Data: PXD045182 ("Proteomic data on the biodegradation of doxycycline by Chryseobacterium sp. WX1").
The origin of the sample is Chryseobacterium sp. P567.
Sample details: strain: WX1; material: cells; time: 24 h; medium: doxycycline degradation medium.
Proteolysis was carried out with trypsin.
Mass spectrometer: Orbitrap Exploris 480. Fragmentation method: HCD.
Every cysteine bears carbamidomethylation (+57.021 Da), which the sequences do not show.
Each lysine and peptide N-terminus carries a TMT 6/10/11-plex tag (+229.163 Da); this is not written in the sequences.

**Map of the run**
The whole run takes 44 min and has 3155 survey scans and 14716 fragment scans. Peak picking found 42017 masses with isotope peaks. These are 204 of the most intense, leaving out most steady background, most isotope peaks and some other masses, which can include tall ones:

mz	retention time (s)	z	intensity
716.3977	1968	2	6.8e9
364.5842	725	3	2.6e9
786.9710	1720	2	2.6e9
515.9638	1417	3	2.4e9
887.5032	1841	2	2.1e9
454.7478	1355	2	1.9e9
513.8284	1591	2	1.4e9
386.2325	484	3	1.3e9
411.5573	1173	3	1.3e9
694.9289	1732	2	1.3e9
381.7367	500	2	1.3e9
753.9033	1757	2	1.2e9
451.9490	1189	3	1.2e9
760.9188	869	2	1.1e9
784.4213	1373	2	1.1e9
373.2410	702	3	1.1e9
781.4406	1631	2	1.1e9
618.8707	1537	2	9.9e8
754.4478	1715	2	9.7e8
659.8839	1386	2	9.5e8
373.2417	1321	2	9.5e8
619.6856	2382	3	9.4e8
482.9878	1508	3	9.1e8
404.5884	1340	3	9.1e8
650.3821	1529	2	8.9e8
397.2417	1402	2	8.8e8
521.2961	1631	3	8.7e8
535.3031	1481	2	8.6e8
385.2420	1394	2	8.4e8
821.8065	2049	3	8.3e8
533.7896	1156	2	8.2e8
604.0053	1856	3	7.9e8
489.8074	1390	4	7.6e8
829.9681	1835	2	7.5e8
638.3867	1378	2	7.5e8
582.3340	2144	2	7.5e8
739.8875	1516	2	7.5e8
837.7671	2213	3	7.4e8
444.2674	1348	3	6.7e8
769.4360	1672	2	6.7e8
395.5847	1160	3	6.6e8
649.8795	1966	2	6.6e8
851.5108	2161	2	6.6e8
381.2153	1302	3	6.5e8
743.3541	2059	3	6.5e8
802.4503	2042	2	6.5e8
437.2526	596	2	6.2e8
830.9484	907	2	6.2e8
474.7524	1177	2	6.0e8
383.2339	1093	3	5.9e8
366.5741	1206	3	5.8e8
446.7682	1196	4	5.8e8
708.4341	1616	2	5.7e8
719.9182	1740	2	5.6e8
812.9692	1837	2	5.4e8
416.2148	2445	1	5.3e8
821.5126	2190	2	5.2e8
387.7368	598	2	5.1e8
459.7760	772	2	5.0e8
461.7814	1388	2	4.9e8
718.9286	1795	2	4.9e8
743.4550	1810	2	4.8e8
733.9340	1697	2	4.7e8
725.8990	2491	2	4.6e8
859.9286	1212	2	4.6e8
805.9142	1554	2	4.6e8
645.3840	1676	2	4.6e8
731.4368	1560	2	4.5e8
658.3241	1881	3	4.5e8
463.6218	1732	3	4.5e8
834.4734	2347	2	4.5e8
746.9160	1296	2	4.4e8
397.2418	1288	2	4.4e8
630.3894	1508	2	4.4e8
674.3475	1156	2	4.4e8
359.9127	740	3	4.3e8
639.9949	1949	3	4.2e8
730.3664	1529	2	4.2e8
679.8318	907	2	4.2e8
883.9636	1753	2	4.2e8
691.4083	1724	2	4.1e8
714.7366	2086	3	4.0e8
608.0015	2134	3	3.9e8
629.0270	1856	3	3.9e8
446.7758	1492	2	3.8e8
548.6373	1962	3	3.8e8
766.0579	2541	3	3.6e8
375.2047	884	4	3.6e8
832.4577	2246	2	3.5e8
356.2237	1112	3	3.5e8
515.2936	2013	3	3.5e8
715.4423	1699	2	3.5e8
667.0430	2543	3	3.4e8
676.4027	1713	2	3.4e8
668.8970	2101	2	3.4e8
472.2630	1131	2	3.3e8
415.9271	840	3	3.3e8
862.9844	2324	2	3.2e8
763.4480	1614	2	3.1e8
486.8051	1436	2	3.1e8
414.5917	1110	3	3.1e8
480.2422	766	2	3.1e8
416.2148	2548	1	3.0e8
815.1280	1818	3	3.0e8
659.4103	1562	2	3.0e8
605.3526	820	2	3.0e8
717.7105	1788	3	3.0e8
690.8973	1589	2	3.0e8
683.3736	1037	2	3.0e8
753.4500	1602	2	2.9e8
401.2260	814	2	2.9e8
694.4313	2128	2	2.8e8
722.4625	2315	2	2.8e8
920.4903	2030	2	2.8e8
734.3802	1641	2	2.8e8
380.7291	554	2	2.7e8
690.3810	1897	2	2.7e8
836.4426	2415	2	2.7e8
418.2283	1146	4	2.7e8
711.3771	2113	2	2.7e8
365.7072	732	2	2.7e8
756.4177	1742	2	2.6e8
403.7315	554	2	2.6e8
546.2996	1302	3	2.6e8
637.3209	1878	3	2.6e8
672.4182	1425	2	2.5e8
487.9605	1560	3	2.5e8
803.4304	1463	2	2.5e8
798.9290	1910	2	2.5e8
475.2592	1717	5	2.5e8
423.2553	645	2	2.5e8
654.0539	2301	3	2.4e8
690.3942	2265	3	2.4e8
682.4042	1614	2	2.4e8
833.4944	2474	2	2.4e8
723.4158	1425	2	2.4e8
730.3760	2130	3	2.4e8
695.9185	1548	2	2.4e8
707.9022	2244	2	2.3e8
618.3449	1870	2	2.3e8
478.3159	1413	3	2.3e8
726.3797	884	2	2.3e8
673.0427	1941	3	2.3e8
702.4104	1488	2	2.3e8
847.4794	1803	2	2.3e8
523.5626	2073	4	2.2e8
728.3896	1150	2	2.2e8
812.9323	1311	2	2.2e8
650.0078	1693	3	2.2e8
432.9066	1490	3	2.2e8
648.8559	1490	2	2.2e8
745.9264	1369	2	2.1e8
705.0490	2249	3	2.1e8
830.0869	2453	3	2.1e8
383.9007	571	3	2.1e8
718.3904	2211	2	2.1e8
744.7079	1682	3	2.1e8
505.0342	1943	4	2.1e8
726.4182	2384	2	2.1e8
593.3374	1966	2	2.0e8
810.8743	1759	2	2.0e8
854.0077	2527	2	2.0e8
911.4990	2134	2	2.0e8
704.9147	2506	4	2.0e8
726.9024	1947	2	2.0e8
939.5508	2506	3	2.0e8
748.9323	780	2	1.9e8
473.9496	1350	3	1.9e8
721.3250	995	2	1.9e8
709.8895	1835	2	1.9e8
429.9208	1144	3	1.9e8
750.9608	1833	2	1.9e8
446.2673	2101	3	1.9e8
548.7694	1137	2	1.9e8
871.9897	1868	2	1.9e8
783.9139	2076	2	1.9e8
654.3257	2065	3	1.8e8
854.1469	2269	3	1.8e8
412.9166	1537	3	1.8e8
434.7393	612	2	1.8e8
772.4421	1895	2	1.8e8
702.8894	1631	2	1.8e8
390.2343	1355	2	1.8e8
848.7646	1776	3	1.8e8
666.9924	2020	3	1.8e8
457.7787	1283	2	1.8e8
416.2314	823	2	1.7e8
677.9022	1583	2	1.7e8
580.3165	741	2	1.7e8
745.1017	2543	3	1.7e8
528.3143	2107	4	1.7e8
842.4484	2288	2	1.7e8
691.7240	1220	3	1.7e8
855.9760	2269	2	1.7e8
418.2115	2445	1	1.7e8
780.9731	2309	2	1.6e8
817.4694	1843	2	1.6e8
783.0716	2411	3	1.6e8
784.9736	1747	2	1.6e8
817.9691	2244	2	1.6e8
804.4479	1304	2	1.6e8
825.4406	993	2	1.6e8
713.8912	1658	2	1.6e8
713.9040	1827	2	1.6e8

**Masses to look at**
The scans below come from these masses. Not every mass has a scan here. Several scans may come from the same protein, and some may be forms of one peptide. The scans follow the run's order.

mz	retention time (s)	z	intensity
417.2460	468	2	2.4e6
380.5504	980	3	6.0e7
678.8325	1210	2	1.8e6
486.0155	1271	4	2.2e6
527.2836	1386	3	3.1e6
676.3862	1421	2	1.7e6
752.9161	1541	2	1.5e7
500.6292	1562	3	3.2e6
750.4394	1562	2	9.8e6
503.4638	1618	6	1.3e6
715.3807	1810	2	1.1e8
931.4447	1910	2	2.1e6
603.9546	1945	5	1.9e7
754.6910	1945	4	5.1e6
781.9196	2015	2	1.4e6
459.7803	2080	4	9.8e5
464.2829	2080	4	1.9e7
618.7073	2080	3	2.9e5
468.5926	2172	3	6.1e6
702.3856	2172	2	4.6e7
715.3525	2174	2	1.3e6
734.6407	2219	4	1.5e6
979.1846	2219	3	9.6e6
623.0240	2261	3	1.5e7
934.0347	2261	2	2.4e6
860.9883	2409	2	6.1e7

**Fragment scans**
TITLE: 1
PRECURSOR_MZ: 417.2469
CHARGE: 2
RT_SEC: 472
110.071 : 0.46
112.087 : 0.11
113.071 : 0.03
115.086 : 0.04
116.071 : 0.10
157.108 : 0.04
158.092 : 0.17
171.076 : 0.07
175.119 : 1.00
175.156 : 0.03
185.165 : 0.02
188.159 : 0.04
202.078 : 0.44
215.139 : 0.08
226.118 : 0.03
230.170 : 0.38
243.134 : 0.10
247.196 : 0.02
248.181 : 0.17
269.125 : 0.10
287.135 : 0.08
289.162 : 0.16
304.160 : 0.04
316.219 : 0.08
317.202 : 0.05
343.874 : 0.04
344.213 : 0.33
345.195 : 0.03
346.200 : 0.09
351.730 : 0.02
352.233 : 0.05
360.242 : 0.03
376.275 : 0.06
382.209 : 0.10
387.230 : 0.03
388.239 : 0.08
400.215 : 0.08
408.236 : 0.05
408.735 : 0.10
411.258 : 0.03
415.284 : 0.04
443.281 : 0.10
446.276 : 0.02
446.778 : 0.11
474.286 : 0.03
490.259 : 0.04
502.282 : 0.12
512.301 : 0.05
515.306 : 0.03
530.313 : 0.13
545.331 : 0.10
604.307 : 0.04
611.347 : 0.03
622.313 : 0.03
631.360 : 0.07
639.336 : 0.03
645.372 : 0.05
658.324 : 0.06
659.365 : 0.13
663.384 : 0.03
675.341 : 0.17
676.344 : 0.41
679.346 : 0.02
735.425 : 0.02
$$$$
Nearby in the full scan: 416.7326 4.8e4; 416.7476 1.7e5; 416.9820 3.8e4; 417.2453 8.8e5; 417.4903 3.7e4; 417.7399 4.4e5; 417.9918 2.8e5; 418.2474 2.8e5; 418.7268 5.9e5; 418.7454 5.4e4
Fragment annotation: -
Proposed peptide: not identified

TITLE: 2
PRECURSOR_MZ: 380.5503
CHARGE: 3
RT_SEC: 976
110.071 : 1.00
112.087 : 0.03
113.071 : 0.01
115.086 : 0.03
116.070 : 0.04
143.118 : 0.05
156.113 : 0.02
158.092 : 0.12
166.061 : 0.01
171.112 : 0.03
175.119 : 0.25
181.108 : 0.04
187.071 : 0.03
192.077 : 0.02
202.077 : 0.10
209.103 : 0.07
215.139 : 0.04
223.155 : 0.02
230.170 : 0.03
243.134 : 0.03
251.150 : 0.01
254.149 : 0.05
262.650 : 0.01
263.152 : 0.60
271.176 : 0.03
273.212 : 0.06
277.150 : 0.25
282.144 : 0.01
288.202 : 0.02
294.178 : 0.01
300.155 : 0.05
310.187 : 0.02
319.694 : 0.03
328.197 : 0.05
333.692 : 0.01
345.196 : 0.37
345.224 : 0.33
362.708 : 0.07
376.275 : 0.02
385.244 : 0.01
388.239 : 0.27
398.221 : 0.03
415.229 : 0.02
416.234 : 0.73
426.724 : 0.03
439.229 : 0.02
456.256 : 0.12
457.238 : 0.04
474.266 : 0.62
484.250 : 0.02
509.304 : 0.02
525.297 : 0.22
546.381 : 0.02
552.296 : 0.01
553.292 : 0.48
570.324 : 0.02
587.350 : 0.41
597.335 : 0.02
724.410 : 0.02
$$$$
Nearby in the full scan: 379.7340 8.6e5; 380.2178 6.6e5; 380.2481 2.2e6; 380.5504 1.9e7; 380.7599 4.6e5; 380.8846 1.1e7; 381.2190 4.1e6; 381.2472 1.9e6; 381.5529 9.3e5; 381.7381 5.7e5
Fragment annotation: 175.119: y(1), 288.202: y(2), 345.224: y(3), 474.266: y(4), 587.350: y(5), 294.178: y(5)++, 724.410: y(6), 362.708: y(6)++, 345.196: b(1), 416.234: b(2), 553.292: b(3), 277.150: b(3)++, 333.692: b(4)++, 426.724: b(6)++, 158.092: y(1)-NH3, 271.176: y(2)-NH3, 328.197: y(3)-NH3, 456.256: y(4)-H2O, 457.238: y(4)-NH3, 570.324: y(5)-NH3, 388.239: a(2), 525.297: a(3), 143.118: internal GI-CO, 171.112: internal GI, 181.108: internal AH-CO, 187.071: internal EG, 209.103: internal AH, 215.139: internal IE-CO, 223.155: internal HI-CO, 243.134: internal IE, 251.150: internal HI, 282.144: internal IEG-H2O, 300.155: internal IEG, 110.071: immonium H, 112.087: immonium R-NH3, 230.170: tag ion
Proposed peptide: DAHIEGIR
Confidence in the match: 99%
Source protein: NADH-quinone oxidoreductase subunit F (AOB46_18555, A0A0N0IUK7, Chryseobacterium indologenes)

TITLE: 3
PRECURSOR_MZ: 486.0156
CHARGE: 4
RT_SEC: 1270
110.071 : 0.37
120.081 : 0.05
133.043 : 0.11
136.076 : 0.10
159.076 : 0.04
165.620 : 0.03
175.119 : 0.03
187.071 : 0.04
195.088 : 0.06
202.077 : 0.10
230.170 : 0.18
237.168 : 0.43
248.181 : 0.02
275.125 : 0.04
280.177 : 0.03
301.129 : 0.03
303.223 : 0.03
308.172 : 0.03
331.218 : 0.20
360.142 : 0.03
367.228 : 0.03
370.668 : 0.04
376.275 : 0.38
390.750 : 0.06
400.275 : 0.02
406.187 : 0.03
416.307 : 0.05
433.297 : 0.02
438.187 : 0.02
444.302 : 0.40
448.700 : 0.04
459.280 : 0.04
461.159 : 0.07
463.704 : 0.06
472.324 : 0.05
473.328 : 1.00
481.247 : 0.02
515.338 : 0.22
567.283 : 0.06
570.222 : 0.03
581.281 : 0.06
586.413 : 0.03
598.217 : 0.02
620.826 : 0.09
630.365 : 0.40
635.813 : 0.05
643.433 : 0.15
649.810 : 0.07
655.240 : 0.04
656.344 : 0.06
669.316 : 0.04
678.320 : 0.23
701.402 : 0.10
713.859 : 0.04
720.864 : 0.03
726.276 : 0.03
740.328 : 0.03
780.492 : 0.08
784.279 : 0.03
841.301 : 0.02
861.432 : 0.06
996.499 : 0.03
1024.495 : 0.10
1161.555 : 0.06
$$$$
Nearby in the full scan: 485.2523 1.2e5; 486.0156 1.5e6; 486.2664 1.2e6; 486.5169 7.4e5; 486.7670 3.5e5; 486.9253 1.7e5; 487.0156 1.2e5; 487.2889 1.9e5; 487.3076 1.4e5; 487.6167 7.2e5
Fragment annotation: 376.275: y(1), 473.328: y(2), 237.168: y(2)++, 586.413: y(3), 643.433: y(4), 780.492: y(5), 390.750: y(5)++, 459.280: y(6)++, 620.826: y(8)++, 656.344: y(9)++, 713.859: y(10)++, 331.218: b(1), 444.302: b(2), 515.338: b(3), 630.365: b(4), 701.402: b(5), 861.432: b(6), 1024.495: b(7), 1161.555: b(8), 581.281: b(8)++, 649.810: b(9)++, 678.320: b(10)++, 669.316: b(10)-H2O++, 303.223: a(1), 416.307: a(2), 996.499: a(7), 159.076: internal AN[Deamidated]-CO, 187.071: internal AN[Deamidated], 195.088: internal HG, 275.125: internal HH, 301.129: internal YH, 308.172: internal HGI, 438.187: internal YHH, 461.159: internal CYH, 598.217: internal CYHH, 110.071: immonium H, 133.043: immonium C(cam), 136.076: immonium Y, 230.170: tag ion
Proposed peptide: TLAN[Deamidated]ACYHHGIPK
Confidence in the match: 99%
Source protein: Oxidoreductase (AOB46_11095, A0A0N0ZUK2, Chryseobacterium indologenes)

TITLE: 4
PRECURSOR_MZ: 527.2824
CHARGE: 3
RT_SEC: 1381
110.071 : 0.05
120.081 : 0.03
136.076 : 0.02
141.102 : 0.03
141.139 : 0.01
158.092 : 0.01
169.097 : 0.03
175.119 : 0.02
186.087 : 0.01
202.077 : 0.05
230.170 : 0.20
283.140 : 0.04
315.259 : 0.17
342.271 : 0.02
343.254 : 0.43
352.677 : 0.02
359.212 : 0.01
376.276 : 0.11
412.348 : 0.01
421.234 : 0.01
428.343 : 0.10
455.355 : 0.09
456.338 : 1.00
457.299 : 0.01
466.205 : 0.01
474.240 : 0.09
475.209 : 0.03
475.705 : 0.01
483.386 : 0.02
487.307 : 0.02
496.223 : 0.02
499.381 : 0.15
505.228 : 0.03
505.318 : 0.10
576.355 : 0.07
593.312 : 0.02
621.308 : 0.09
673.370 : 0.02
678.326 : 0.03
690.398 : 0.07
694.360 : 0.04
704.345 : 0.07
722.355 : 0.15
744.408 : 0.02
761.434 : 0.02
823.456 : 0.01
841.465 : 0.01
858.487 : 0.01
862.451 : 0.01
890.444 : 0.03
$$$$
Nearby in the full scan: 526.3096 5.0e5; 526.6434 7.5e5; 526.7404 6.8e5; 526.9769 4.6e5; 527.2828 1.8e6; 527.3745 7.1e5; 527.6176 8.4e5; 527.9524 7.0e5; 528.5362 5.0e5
Fragment annotation: 376.276: y(1), 505.318: y(2), 576.355: y(3), 690.398: y(4), 761.434: y(5), 858.487: y(6), 359.212: b(1), 474.240: b(2), 621.308: b(3), 722.355: b(4), 890.444: b(6), 487.307: y(2)-H2O, 673.370: y(4)-NH3, 744.408: y(5)-NH3, 841.465: y(6)-NH3, 421.234: y(6)-NH3++, 704.345: b(4)-H2O, 593.312: a(3), 694.360: a(4), 862.451: a(6), 283.140: internal PAN, 120.081: immonium F, 230.170: tag ion
Proposed peptide: EDFTPANAEK
Confidence in the match: 99%
Source protein: NADH-quinone oxidoreductase subunit H (nuoH, A0A411DPH0, Chryseobacterium indologenes)

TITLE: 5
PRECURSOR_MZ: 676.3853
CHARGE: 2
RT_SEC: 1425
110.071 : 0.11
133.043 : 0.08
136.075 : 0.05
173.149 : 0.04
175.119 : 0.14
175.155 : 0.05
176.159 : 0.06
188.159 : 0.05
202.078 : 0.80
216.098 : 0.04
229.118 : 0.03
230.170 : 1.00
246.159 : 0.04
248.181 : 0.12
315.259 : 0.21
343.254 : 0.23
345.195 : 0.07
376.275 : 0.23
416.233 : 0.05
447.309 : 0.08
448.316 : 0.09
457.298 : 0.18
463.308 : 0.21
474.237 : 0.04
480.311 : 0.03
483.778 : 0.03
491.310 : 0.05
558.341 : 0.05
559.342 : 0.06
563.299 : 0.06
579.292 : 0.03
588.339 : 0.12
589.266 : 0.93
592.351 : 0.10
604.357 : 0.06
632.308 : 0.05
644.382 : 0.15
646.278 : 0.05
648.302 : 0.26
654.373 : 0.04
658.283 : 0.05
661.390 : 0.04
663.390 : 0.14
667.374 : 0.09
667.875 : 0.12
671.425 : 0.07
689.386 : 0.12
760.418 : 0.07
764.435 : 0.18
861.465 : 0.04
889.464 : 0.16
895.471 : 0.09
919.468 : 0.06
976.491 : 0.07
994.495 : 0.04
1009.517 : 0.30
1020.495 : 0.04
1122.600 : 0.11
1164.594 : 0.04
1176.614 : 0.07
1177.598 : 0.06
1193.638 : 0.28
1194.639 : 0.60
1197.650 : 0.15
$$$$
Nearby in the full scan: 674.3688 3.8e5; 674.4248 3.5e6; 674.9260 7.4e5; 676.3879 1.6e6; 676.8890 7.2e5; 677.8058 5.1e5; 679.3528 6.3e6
Fragment annotation: 376.275: y(1), 463.308: y(2), 592.351: y(3), 663.390: y(4), 764.435: y(5), 895.471: y(6), 1009.517: y(7), 343.254: b(1), 457.298: b(2), 588.339: b(3), 689.386: b(4), 760.418: b(5), 889.464: b(6), 976.491: b(7), 315.259: a(1), 661.390: a(4), 861.465: a(6), 667.374: parent-H2O++, 667.875: parent-NH3++, 230.170: tag ion
Proposed peptide: INMTAESK
Confidence in the match: 98%
Source protein: Carboxypeptidase Q (EG352_01600, A0AAD1DTS3, Chryseobacterium indologenes)

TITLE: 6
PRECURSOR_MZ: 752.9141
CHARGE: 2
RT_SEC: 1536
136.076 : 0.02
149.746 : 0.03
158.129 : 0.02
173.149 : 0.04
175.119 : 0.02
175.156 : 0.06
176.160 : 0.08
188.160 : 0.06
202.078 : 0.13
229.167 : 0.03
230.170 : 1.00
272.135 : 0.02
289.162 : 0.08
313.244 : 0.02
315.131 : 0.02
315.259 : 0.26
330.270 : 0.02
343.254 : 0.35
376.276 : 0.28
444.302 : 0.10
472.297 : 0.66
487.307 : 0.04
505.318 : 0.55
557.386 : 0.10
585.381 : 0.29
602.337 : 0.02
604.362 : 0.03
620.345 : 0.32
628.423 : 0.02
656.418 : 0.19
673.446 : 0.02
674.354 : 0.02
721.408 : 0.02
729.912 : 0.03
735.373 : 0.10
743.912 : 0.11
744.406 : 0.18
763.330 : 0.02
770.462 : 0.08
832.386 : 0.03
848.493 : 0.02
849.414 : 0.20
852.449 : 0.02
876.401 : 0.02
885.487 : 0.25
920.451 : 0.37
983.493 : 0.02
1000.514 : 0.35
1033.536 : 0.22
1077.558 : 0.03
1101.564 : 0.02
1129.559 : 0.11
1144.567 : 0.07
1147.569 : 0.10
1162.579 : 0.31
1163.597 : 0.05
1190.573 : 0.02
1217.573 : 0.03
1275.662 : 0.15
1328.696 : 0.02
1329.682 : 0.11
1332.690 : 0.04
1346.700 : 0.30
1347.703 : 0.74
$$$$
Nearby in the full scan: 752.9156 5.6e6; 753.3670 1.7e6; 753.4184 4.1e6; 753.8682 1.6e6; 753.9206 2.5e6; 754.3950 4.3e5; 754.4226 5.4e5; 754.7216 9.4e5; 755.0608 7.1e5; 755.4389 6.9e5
Fragment annotation: 376.276: y(1), 505.318: y(2), 620.345: y(3), 735.373: y(4), 849.414: y(5), 920.451: y(6), 1033.536: y(7), 1162.579: y(8), 343.254: b(1), 472.297: b(2), 585.381: b(3), 656.418: b(4), 770.462: b(5), 885.487: b(6), 1000.514: b(7), 1129.559: b(8), 487.307: y(2)-H2O, 602.337: y(3)-H2O, 832.386: y(5)-NH3, 1144.567: y(8)-H2O, 983.493: b(7)-NH3, 315.259: a(1), 444.302: a(2), 557.386: a(3), 628.423: a(4), 1101.564: a(8), 743.912: parent-H2O++, 744.406: parent-NH3++, 230.170: tag ion
Proposed peptide: IEIANDDEK
Confidence in the match: 99%
Source protein: Peptide chain release factor 2 (prfB, A0A411DLD5, Chryseobacterium indologenes)

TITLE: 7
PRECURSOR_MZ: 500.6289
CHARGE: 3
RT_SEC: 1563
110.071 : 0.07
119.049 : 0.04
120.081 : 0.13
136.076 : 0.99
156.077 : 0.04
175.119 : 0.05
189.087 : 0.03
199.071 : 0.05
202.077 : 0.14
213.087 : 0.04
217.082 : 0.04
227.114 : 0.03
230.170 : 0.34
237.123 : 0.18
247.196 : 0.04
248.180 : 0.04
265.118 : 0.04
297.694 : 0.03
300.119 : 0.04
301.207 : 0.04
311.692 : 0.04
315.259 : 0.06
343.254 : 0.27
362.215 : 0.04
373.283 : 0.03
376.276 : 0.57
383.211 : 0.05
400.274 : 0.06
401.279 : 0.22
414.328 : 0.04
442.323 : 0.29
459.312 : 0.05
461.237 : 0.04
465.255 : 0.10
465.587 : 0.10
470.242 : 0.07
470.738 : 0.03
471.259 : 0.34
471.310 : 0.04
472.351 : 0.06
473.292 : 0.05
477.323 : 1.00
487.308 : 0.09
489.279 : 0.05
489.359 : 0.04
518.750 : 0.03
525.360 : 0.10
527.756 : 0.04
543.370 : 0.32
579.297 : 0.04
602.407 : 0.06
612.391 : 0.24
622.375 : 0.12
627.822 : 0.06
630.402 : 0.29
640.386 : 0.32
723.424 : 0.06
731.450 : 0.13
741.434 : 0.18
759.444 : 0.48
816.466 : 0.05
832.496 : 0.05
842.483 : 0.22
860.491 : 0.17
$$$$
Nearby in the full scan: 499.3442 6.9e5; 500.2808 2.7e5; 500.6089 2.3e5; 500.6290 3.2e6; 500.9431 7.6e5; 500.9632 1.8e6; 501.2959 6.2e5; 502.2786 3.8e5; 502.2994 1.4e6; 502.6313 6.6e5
Fragment annotation: 376.276: y(1), 477.323: y(2), 640.386: y(3), 741.434: y(4), 343.254: b(1), 442.323: b(2), 543.370: b(3), 630.402: b(4), 759.444: b(5), 860.491: b(6), 459.312: y(2)-H2O, 622.375: y(3)-H2O, 311.692: y(3)-H2O++, 723.424: y(4)-H2O, 362.215: y(4)-H2O++, 525.360: b(3)-H2O, 612.391: b(4)-H2O, 842.483: b(6)-H2O, 315.259: a(1), 414.328: a(2), 602.407: a(4), 731.450: a(5), 832.496: a(6), 189.087: internal TS, 199.071: internal SE-H2O, 217.082: internal SE, 237.123: internal TY-CO, 265.118: internal TY, 136.076: immonium Y, 230.170: tag ion
Proposed peptide: LVTSETYTK
Confidence in the match: 99%
Source protein: Ketoacyl-ACP synthase III (EU348_17395, A0A411DR63, Chryseobacterium indologenes)

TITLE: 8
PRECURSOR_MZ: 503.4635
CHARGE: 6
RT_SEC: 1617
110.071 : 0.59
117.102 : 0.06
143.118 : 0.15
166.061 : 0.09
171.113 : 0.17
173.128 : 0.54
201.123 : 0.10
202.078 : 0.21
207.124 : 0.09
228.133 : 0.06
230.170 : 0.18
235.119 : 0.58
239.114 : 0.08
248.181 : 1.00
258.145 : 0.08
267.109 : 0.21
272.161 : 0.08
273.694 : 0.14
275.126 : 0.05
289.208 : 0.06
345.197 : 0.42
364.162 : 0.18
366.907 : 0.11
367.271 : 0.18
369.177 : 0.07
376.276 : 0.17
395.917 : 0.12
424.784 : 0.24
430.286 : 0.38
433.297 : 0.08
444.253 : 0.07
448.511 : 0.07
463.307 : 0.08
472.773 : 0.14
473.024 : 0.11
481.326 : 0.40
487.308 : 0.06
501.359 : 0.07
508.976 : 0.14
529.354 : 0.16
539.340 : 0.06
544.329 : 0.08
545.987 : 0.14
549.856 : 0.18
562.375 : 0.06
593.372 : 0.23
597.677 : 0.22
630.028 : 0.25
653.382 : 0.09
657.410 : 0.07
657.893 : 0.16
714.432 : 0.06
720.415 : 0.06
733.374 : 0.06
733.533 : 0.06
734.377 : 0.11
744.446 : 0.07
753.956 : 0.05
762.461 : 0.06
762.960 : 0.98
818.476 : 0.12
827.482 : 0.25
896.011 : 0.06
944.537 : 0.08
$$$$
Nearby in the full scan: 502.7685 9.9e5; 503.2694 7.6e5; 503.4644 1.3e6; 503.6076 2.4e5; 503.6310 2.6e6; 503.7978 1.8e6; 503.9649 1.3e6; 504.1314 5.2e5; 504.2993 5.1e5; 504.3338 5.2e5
Fragment annotation: 376.276: y(1), 733.533: y(2), 367.271: y(2)++, 424.784: y(3)++, 481.326: y(4)++, 549.856: y(5)++, 366.907: y(5)+++, 593.372: y(6)++, 395.917: y(6)+++, 657.893: y(7)++, 714.432: y(8)++, 762.960: y(9)++, 508.976: y(9)+++, 827.482: y(10)++, 896.011: y(11)++, 597.677: y(11)+++, 944.537: y(12)++, 630.028: y(12)+++, 720.415: y(15)+++, 430.286: b(2), 529.354: b(3), 657.410: b(4), 744.446: b(5), 753.956: y(9)-H2O++, 818.476: y(10)-H2O++, 501.359: a(3), 143.118: internal IG-CO, 171.113: internal IG, 173.128: internal SI-CO, 201.123: internal SI, 207.124: internal PH-CO, 228.133: internal VQ, 235.119: internal PH, 239.114: internal HE-CO, 258.145: internal SIG, 267.109: internal HE, 272.161: internal GLT, 364.162: internal PHE, 110.071: immonium H, 230.170: tag ion
Proposed peptide: ISVQSIGLTPHEPLESHIDKK
Confidence in the match: 99%
Source protein: Ribosome-associated translation inhibitor RaiA (EU348_02205, A0A411DI38, Chryseobacterium indologenes)

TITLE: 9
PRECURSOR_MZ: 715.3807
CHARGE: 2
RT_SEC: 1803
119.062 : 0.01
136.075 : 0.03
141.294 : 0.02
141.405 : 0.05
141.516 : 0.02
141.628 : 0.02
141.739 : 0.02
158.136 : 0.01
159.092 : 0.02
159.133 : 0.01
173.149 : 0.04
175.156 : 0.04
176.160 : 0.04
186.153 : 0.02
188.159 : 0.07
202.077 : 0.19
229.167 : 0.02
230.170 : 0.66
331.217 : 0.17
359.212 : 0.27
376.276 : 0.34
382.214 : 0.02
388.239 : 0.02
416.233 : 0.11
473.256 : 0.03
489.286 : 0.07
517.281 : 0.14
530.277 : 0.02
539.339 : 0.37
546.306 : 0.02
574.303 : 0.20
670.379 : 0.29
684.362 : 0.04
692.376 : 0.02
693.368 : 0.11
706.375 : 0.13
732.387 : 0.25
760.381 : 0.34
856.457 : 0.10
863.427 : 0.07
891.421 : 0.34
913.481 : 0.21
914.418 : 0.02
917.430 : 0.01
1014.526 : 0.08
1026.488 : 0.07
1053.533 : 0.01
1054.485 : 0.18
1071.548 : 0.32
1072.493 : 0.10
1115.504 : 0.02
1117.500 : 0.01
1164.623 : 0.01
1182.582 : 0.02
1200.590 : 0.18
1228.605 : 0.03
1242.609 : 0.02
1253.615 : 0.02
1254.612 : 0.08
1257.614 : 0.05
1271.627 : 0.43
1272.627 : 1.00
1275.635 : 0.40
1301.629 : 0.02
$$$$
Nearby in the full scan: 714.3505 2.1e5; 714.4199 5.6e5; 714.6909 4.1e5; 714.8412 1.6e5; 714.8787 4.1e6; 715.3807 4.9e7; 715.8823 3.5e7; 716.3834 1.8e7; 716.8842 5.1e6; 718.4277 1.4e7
Fragment annotation: 376.276: y(1), 539.339: y(2), 670.379: y(3), 856.457: y(4), 913.481: y(5), 1014.526: y(6), 1071.548: y(7), 359.212: b(1), 416.233: b(2), 517.281: b(3), 574.303: b(4), 760.381: b(5), 891.421: b(6), 1054.485: b(7), 1053.533: y(7)-H2O, 331.217: a(1), 388.239: a(2), 489.286: a(3), 546.306: a(4), 732.387: a(5), 863.427: a(6), 1026.488: a(7), 706.375: parent-H2O++, 136.075: immonium Y, 159.092: immonium W, 230.170: tag ion
Proposed peptide: EGTGWMYK
Confidence in the match: 99%
Source protein: NADH-quinone oxidoreductase subunit F (AOB46_18555, A0A0N0IUK7, Chryseobacterium indologenes)

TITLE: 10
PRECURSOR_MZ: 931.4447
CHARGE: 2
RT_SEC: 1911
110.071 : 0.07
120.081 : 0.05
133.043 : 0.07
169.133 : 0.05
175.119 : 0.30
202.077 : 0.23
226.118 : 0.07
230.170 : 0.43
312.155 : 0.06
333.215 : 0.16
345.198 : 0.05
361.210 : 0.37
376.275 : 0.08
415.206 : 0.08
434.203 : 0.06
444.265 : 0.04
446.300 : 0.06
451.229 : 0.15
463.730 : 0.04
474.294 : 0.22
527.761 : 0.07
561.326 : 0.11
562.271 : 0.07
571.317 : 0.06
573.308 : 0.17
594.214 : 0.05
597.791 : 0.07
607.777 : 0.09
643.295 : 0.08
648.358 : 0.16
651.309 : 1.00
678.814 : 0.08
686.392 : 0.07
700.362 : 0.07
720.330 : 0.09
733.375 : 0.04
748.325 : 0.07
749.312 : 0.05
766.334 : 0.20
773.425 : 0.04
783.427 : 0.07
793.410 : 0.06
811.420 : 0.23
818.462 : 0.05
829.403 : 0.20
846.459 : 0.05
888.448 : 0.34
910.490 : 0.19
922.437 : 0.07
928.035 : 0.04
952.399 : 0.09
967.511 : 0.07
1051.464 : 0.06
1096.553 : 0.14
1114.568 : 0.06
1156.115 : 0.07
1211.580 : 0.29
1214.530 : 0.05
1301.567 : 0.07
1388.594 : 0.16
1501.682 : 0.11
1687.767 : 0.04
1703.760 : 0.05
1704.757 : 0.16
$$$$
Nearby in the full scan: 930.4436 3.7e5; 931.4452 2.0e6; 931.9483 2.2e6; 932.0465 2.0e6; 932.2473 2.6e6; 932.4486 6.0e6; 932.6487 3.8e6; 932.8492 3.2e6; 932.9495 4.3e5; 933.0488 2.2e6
Fragment annotation: 175.119: y(1), 451.229: y(3), 651.309: y(5), 766.334: y(6), 952.399: y(8), 1051.464: y(9), 1214.530: y(10), 1301.567: y(11), 1388.594: y(12), 1501.682: y(13), 361.210: b(1), 474.294: b(2), 561.326: b(3), 648.358: b(4), 811.420: b(5), 910.490: b(6), 967.511: b(7), 1096.553: b(8), 1211.580: b(9), 1687.767: b(13), 434.203: y(3)-NH3, 748.325: y(6)-H2O, 749.312: y(6)-NH3, 793.410: b(5)-H2O, 333.215: a(1), 446.300: a(2), 783.427: a(5), 922.437: parent-H2O++, 120.081: immonium F, 230.170: tag ion
Proposed peptide: MISSYVGEN[Deamidated]AEFER
Confidence in the match: 99%
Source protein: CoA transferase subunit A (EU348_08690, A0A411DLU1, Chryseobacterium indologenes)

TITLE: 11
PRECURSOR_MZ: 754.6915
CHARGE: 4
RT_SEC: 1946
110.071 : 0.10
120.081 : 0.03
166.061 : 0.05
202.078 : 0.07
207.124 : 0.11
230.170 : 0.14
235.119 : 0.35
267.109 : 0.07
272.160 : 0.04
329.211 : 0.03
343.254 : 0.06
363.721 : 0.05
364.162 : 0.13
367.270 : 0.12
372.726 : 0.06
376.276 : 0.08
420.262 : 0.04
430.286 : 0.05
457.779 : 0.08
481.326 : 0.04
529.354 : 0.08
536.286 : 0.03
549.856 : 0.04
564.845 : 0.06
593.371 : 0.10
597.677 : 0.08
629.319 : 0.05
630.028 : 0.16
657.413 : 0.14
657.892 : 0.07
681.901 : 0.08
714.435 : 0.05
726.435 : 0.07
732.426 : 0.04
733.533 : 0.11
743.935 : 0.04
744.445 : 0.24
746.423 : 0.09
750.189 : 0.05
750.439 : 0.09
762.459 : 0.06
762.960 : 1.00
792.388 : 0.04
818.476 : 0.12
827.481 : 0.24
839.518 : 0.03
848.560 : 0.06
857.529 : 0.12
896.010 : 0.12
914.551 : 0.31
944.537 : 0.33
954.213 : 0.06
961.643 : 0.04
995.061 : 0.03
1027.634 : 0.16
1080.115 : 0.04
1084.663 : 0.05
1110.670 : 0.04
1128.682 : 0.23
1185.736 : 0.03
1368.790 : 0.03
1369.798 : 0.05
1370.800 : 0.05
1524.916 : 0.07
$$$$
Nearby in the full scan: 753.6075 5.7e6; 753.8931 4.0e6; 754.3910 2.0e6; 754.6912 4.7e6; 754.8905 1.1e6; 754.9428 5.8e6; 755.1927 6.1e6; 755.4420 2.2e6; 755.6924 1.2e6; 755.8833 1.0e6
The same neutral mass as scan 8, at another charge, but 5 min later. Recurring here: scan 8's y(7)++, y(8)++, y(9)++, y(10)++, y(11)++, y(11)+++, y(12)++ and y(12)+++.
Fragment annotation: 376.276: y(1), 733.533: y(2), 367.270: y(2)++, 848.560: y(3), 961.643: y(4), 481.326: y(4)++, 549.856: y(5)++, 1185.736: y(6), 593.371: y(6)++, 657.892: y(7)++, 714.435: y(8)++, 1524.916: y(9), 762.960: y(9)++, 827.481: y(10)++, 896.010: y(11)++, 597.677: y(11)+++, 944.537: y(12)++, 630.028: y(12)+++, 995.061: y(13)++, 1080.115: y(15)++, 343.254: b(1), 430.286: b(2), 529.354: b(3), 657.413: b(4), 744.445: b(5), 857.529: b(6), 914.551: b(7), 1027.634: b(8), 1128.682: b(9), 681.901: b(11)++, 746.423: b(12)++, 818.476: y(10)-H2O++, 726.435: b(5)-H2O, 839.518: b(6)-H2O, 1110.670: b(9)-H2O, 750.189: parent-H2O++++, 750.439: parent-NH3++++, 207.124: internal PH-CO, 235.119: internal PH, 267.109: internal HE, 272.160: internal GLT, 364.162: internal PHE, 110.071: immonium H, 230.170: tag ion
Proposed peptide: ISVQSIGLTPHEPLESHIDKK
Confidence in the match: 99%
Source protein: Ribosome-associated translation inhibitor RaiA (EU348_02205, A0A411DI38, Chryseobacterium indologenes)

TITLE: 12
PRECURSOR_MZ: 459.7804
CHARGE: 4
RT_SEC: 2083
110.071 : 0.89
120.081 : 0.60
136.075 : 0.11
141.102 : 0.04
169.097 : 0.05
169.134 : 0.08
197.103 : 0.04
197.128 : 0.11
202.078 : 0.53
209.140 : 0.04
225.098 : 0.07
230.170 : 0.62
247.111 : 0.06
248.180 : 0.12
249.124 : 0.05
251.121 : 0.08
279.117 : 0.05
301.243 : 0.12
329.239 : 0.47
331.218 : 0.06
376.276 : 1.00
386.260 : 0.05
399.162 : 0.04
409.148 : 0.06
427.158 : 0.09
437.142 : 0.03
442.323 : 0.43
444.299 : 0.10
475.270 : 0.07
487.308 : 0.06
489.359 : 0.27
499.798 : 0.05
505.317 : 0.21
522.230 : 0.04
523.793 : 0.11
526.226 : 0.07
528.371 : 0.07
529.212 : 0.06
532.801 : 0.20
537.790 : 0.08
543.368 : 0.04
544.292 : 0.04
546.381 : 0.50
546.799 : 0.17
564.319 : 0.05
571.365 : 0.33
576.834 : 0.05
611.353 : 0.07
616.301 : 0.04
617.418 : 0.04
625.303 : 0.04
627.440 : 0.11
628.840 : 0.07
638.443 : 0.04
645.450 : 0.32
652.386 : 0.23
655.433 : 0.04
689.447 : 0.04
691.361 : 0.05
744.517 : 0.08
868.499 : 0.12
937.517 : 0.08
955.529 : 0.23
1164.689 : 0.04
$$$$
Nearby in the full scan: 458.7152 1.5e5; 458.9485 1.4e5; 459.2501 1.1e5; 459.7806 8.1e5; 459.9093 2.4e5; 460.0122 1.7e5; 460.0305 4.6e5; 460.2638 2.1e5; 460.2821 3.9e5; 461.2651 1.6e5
Fragment annotation: 376.276: y(1), 489.359: y(2), 546.381: y(3), 645.450: y(4), 744.517: y(5), 576.834: y(9)++, 329.239: b(1), 442.323: b(2), 571.365: b(3), 868.499: b(6), 955.529: b(7), 546.799: b(8)++, 528.371: y(3)-H2O, 627.440: y(4)-H2O, 937.517: b(7)-H2O, 537.790: b(8)-H2O++, 301.243: a(1), 543.368: a(3), 197.103: internal SH-CO, 225.098: internal SH, 409.148: internal S[Dehydrated]DSH, 110.071: immonium H, 230.170: tag ion
Proposed peptide: VLELS[Dehydrated]DSHVVGLK
Confidence in the match: 40%
Other contenders: VLELSDS[Dehydrated]HVVGLK, probability 30%; VLELSD[Dehydrated]SHVVGLK, probability 20%
Positional isomers that this scan does not fully resolve.
Source protein: Multifunctional fusion protein (fabZ, A0A411DJN2, Chryseobacterium indologenes)

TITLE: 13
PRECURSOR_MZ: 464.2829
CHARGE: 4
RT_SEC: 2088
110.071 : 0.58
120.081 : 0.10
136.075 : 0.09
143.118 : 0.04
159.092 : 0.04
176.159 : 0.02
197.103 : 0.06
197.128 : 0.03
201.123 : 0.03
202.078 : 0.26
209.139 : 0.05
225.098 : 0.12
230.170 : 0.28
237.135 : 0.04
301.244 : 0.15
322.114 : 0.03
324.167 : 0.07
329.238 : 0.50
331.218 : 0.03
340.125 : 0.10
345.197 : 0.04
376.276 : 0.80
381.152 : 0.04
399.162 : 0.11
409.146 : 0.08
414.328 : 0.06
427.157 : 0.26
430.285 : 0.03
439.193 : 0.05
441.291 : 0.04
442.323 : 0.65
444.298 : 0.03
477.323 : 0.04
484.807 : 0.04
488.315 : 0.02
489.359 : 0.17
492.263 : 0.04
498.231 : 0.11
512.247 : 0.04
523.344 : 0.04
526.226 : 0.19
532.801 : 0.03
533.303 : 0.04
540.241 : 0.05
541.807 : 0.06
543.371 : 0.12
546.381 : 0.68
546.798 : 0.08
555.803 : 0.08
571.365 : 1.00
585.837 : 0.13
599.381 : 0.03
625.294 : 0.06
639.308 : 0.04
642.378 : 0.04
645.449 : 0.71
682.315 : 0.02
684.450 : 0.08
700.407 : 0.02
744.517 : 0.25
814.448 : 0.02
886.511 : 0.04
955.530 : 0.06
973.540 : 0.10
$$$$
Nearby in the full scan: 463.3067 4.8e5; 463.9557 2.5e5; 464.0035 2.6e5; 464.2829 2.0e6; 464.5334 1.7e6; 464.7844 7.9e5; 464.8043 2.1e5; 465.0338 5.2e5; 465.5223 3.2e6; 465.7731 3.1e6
Fragment annotation: 376.276: y(1), 489.359: y(2), 546.381: y(3), 645.449: y(4), 744.517: y(5), 441.291: y(6)++, 484.807: y(7)++, 585.837: y(9)++, 642.378: y(10)++, 329.238: b(1), 442.323: b(2), 571.365: b(3), 684.450: b(4), 886.511: b(6), 973.540: b(7), 555.803: b(8)++, 955.530: b(7)-H2O, 546.798: b(8)-H2O++, 301.244: a(1), 414.328: a(2), 543.371: a(3), 197.103: internal SH-CO, 201.123: internal LS, 209.139: internal HV-CO, 225.098: internal SH, 237.135: internal HV, 322.114: internal DSH-H2O, 324.167: internal SHV, 340.125: internal DSH, 427.157: internal SDSH, 439.193: internal DSHV, 110.071: immonium H, 230.170: tag ion
Proposed peptide: VLELSDSHVVGLK
Confidence in the match: 99%
Source protein: Multifunctional fusion protein (fabZ, A0A411DJN2, Chryseobacterium indologenes)

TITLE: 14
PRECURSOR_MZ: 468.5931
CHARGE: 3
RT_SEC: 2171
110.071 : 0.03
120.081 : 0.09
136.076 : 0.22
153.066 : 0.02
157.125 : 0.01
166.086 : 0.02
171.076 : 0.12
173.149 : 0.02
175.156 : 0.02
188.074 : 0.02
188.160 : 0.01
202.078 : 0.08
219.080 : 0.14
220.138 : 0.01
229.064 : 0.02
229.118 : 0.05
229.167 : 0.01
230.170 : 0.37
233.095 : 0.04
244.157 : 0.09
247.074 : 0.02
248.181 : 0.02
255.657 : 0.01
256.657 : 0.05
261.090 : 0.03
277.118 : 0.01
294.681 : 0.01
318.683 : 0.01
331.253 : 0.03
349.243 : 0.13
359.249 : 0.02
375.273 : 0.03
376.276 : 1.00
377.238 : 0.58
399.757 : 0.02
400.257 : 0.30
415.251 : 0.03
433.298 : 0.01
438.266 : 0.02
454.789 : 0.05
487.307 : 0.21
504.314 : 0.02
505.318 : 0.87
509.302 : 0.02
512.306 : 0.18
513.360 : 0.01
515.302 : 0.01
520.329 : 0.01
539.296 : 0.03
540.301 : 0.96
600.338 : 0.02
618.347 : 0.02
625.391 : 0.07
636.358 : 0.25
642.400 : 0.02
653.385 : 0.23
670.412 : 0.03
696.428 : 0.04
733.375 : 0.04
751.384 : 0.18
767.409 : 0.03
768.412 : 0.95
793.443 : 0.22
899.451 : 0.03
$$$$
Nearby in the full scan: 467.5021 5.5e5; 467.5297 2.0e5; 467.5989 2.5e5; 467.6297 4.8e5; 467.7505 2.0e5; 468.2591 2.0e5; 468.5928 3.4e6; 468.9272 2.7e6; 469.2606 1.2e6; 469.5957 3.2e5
Fragment annotation: 376.276: y(1), 505.318: y(2), 636.358: y(3), 318.683: y(3)++, 751.384: y(4), 377.238: b(1), 540.301: b(2), 653.385: b(3), 768.412: b(4), 899.451: b(5), 359.249: y(1)-NH3, 487.307: y(2)-H2O, 244.157: y(2)-H2O++, 618.347: y(3)-H2O, 733.375: y(4)-H2O, 349.243: a(1), 512.306: a(2), 625.391: a(3), 219.080: internal DM-CO, 229.118: internal ID, 233.095: internal ME-CO, 247.074: internal DM, 261.090: internal ME, 120.081: immonium F, 136.076: immonium Y, 230.170: tag ion
Proposed peptide: FYIDMEK
Confidence in the match: 95%
Source protein: Ketoacyl-ACP synthase III (EU348_17395, A0A411DR63, Chryseobacterium indologenes)

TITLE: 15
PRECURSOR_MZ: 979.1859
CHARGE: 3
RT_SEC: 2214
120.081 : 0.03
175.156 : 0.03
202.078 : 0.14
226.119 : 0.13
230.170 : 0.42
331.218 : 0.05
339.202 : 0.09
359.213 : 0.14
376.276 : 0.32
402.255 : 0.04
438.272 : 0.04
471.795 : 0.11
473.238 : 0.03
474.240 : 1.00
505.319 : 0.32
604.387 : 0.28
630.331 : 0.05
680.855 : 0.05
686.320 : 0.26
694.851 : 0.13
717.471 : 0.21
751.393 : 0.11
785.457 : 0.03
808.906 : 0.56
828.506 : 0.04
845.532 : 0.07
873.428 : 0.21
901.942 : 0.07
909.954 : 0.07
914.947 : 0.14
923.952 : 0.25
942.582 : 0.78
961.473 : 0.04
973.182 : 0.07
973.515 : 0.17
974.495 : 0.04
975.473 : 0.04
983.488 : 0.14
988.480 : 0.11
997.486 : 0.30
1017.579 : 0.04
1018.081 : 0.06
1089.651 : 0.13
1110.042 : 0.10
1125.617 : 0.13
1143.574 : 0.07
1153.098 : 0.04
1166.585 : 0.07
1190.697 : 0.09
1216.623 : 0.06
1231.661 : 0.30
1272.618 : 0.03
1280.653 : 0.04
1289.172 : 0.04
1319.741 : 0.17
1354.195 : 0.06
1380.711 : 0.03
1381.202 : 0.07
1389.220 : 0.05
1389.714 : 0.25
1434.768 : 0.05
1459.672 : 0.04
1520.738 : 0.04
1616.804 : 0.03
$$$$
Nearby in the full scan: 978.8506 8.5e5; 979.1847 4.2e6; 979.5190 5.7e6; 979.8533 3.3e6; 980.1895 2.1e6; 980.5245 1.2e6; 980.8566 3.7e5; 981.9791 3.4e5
Fragment annotation: 376.276: y(1), 505.319: y(2), 604.387: y(3), 717.471: y(4), 845.532: y(5), 942.582: y(6), 471.795: y(6)++, 1089.651: y(7), 1190.697: y(8), 1319.741: y(9), 1434.768: y(10), 1017.579: y(13)++, 1125.617: y(15)++, 1231.661: y(17)++, 1289.172: y(18)++, 359.213: b(1), 474.240: b(2), 686.320: b(4), 630.331: b(7)++, 694.851: b(8)++, 751.393: b(9)++, 1616.804: b(10), 808.906: b(10)++, 873.428: b(11)++, 923.952: b(12)++, 997.486: b(13)++, 1110.042: b(15)++, 1166.585: b(16)++, 828.506: y(5)-NH3, 914.947: b(12)-H2O++, 988.480: b(13)-H2O++, 331.218: a(1), 973.182: parent-H2O+++, 973.515: parent-NH3+++, 226.119: internal PQ, 339.202: internal PQL, 438.272: internal PQLV, 120.081: immonium F, 230.170: tag ion, 1018.081: y(13)++ isotope
Proposed peptide: EDPDSEKELDETFPQLVEK
Confidence in the match: 99%
Source protein: Peptide chain release factor 2 (prfB, A0A411DLD5, Chryseobacterium indologenes)

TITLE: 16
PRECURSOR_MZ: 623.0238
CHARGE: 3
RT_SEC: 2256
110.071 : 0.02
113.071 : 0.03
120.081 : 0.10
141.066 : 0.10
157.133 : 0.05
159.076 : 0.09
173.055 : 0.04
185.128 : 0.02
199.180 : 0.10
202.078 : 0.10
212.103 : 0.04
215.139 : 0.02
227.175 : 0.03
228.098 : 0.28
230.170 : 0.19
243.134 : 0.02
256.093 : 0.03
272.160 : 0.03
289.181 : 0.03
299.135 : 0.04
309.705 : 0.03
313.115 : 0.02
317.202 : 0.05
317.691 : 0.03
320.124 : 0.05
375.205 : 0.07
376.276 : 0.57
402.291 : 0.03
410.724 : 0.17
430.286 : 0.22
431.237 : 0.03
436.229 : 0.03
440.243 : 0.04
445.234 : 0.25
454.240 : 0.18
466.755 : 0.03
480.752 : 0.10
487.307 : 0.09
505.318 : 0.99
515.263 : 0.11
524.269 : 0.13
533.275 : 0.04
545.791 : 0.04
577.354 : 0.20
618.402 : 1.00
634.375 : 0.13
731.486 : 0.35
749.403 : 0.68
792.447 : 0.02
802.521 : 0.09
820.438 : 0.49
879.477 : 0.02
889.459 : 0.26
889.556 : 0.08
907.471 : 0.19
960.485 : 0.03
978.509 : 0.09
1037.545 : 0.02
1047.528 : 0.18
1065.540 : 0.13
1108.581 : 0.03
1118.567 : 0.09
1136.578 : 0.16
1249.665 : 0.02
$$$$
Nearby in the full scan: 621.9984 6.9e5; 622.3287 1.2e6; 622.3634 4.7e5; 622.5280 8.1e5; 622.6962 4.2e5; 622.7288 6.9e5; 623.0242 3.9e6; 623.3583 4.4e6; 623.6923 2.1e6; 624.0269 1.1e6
Fragment annotation: 376.276: y(1), 505.318: y(2), 618.402: y(3), 309.705: y(3)++, 731.486: y(4), 802.521: y(5), 889.556: y(6), 317.202: b(1), 430.286: b(2), 577.354: b(3), 634.375: b(4), 749.403: b(5), 820.438: b(6), 907.471: b(7), 978.509: b(8), 1065.540: b(9), 1136.578: b(10), 1249.665: b(11), 487.307: y(2)-H2O, 889.459: b(7)-H2O, 1047.528: b(9)-H2O, 1118.567: b(10)-H2O, 402.291: a(2), 792.447: a(6), 879.477: a(7), 1037.545: a(9), 1108.581: a(10), 141.066: internal AS-H2O, 157.133: internal AI-CO, 159.076: internal AS, 173.055: internal GD, 185.128: internal AI, 199.180: internal II-CO, 215.139: internal IE-CO, 227.175: internal II, 243.134: internal IE, 272.160: internal SAI, 320.124: internal FGD, 120.081: immonium F, 230.170: tag ion
Proposed peptide: SIFGDASASAIIEK
Confidence in the match: 99%
Source protein: Ketoacyl-ACP synthase III (EU348_17395, A0A411DR63, Chryseobacterium indologenes)

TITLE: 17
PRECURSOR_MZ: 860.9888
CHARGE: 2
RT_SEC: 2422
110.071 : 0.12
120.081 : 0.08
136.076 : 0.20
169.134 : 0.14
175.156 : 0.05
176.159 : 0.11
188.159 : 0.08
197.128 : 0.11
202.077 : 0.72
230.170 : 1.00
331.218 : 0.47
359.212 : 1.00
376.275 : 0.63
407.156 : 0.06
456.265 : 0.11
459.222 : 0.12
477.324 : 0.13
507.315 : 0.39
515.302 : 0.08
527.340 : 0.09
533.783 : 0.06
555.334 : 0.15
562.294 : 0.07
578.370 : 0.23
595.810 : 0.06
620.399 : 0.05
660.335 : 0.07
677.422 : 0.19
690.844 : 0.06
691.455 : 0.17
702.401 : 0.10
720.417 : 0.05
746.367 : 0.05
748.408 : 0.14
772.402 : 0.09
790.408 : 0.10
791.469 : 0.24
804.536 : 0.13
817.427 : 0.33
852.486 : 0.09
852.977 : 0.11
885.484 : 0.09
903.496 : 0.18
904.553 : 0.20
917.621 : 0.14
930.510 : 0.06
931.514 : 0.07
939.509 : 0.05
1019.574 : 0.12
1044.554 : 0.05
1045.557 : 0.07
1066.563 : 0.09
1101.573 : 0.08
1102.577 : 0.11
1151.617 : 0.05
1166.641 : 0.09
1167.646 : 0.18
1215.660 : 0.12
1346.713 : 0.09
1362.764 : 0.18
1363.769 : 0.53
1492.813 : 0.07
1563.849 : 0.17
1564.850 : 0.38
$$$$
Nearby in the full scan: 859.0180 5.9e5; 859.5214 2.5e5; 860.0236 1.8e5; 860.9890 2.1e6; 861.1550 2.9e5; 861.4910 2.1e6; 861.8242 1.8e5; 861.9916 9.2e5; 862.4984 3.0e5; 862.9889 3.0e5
Fragment annotation: 376.275: y(1), 507.315: y(2), 620.399: y(3), 677.422: y(4), 791.469: y(5), 904.553: y(6), 1019.574: y(7), 1166.641: y(8), 1362.764: y(10), 359.212: b(1), 456.265: b(2), 555.334: b(3), 702.401: b(4), 817.427: b(5), 930.510: b(6), 1044.554: b(7), 1101.573: b(8), 331.218: a(1), 527.340: a(3), 169.134: internal PV-CO, 197.128: internal PV, 459.222: internal PVFD, 120.081: immonium F, 230.170: tag ion, 931.514: b(6) isotope, 1045.557: b(7) isotope
Proposed peptide: EPVFDINGIMK
Confidence in the match: 99%
Source protein: Multifunctional fusion protein (fabZ, A0A411DJN2, Chryseobacterium indologenes)

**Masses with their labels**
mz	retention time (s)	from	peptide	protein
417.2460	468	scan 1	not assigned	-
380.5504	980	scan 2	DAHIEGIR	NADH-quinone oxidoreductase subunit F (A0A0N0IUK7)
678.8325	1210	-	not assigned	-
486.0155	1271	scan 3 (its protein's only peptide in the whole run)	TLAN[Deamidated]ACYHHGIPK	Oxidoreductase (A0A0N0ZUK2) (rests on one peptide)
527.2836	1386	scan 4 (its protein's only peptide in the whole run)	EDFTPANAEK	nuoH (rests on one peptide)
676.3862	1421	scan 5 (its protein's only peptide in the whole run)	INMTAESK	Carboxypeptidase Q (A0AAD1DTS3) (rests on one peptide)
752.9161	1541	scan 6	IEIANDDEK	prfB
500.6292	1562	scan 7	LVTSETYTK	Ketoacyl-ACP synthase III (A0A411DR63)
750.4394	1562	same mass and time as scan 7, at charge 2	LVTSETYTK	Ketoacyl-ACP synthase III (A0A411DR63)
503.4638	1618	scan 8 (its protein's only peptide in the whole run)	ISVQSIGLTPHEPLESHIDKK	Ribosome-associated translation inhibitor RaiA (A0A411DI38) (rests on one peptide)
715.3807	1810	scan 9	EGTGWMYK	NADH-quinone oxidoreductase subunit F (A0A0N0IUK7)
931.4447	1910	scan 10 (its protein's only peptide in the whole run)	MISSYVGEN[Deamidated]AEFER	CoA transferase subunit A (A0A411DLU1) (rests on one peptide)
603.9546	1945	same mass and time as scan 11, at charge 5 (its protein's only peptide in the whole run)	ISVQSIGLTPHEPLESHIDKK	Ribosome-associated translation inhibitor RaiA (A0A411DI38) (rests on one peptide)
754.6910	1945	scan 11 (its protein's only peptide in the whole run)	ISVQSIGLTPHEPLESHIDKK	Ribosome-associated translation inhibitor RaiA (A0A411DI38) (rests on one peptide)
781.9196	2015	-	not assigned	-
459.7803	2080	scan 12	VLELS[Dehydrated]DSHVVGLK (site uncertain)	fabZ
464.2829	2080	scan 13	VLELSDSHVVGLK	fabZ
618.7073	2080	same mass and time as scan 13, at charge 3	VLELSDSHVVGLK	fabZ
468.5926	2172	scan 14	FYIDMEK	Ketoacyl-ACP synthase III (A0A411DR63)
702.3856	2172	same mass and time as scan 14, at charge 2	FYIDMEK	Ketoacyl-ACP synthase III (A0A411DR63)
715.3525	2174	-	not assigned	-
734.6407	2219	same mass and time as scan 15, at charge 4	EDPDSEKELDETFPQLVEK	prfB
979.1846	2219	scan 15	EDPDSEKELDETFPQLVEK	prfB
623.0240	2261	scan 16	SIFGDASASAIIEK	Ketoacyl-ACP synthase III (A0A411DR63)
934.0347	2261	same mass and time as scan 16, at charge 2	SIFGDASASAIIEK	Ketoacyl-ACP synthase III (A0A411DR63)
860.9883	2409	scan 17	EPVFDINGIMK	fabZ

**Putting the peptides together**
- Scans 2 and 9: 2 peptides of NADH-quinone oxidoreductase subunit F (AOB46_18555, A0A0N0IUK7, Chryseobacterium indologenes). These scans cover residues 9-16 and 362-369 of its 452 residues.
- Scans 6 and 15: 2 peptides of Peptide chain release factor 2 (prfB, A0A411DLD5, Chryseobacterium indologenes). These scans cover residues 28-36 and 85-103 of its 370 residues.
- Scans 7, 14 and 16: 3 peptides of Ketoacyl-ACP synthase III (EU348_17395, A0A411DR63, Chryseobacterium indologenes). These scans cover residues 135-143, 154-167 and 271-277 of its 323 residues.
- Scans 12, 13 and 17: 2 peptides of Multifunctional fusion protein (fabZ, A0A411DJN2, Chryseobacterium indologenes). These scans cover residues 318-328 and 342-354 of its 465 residues.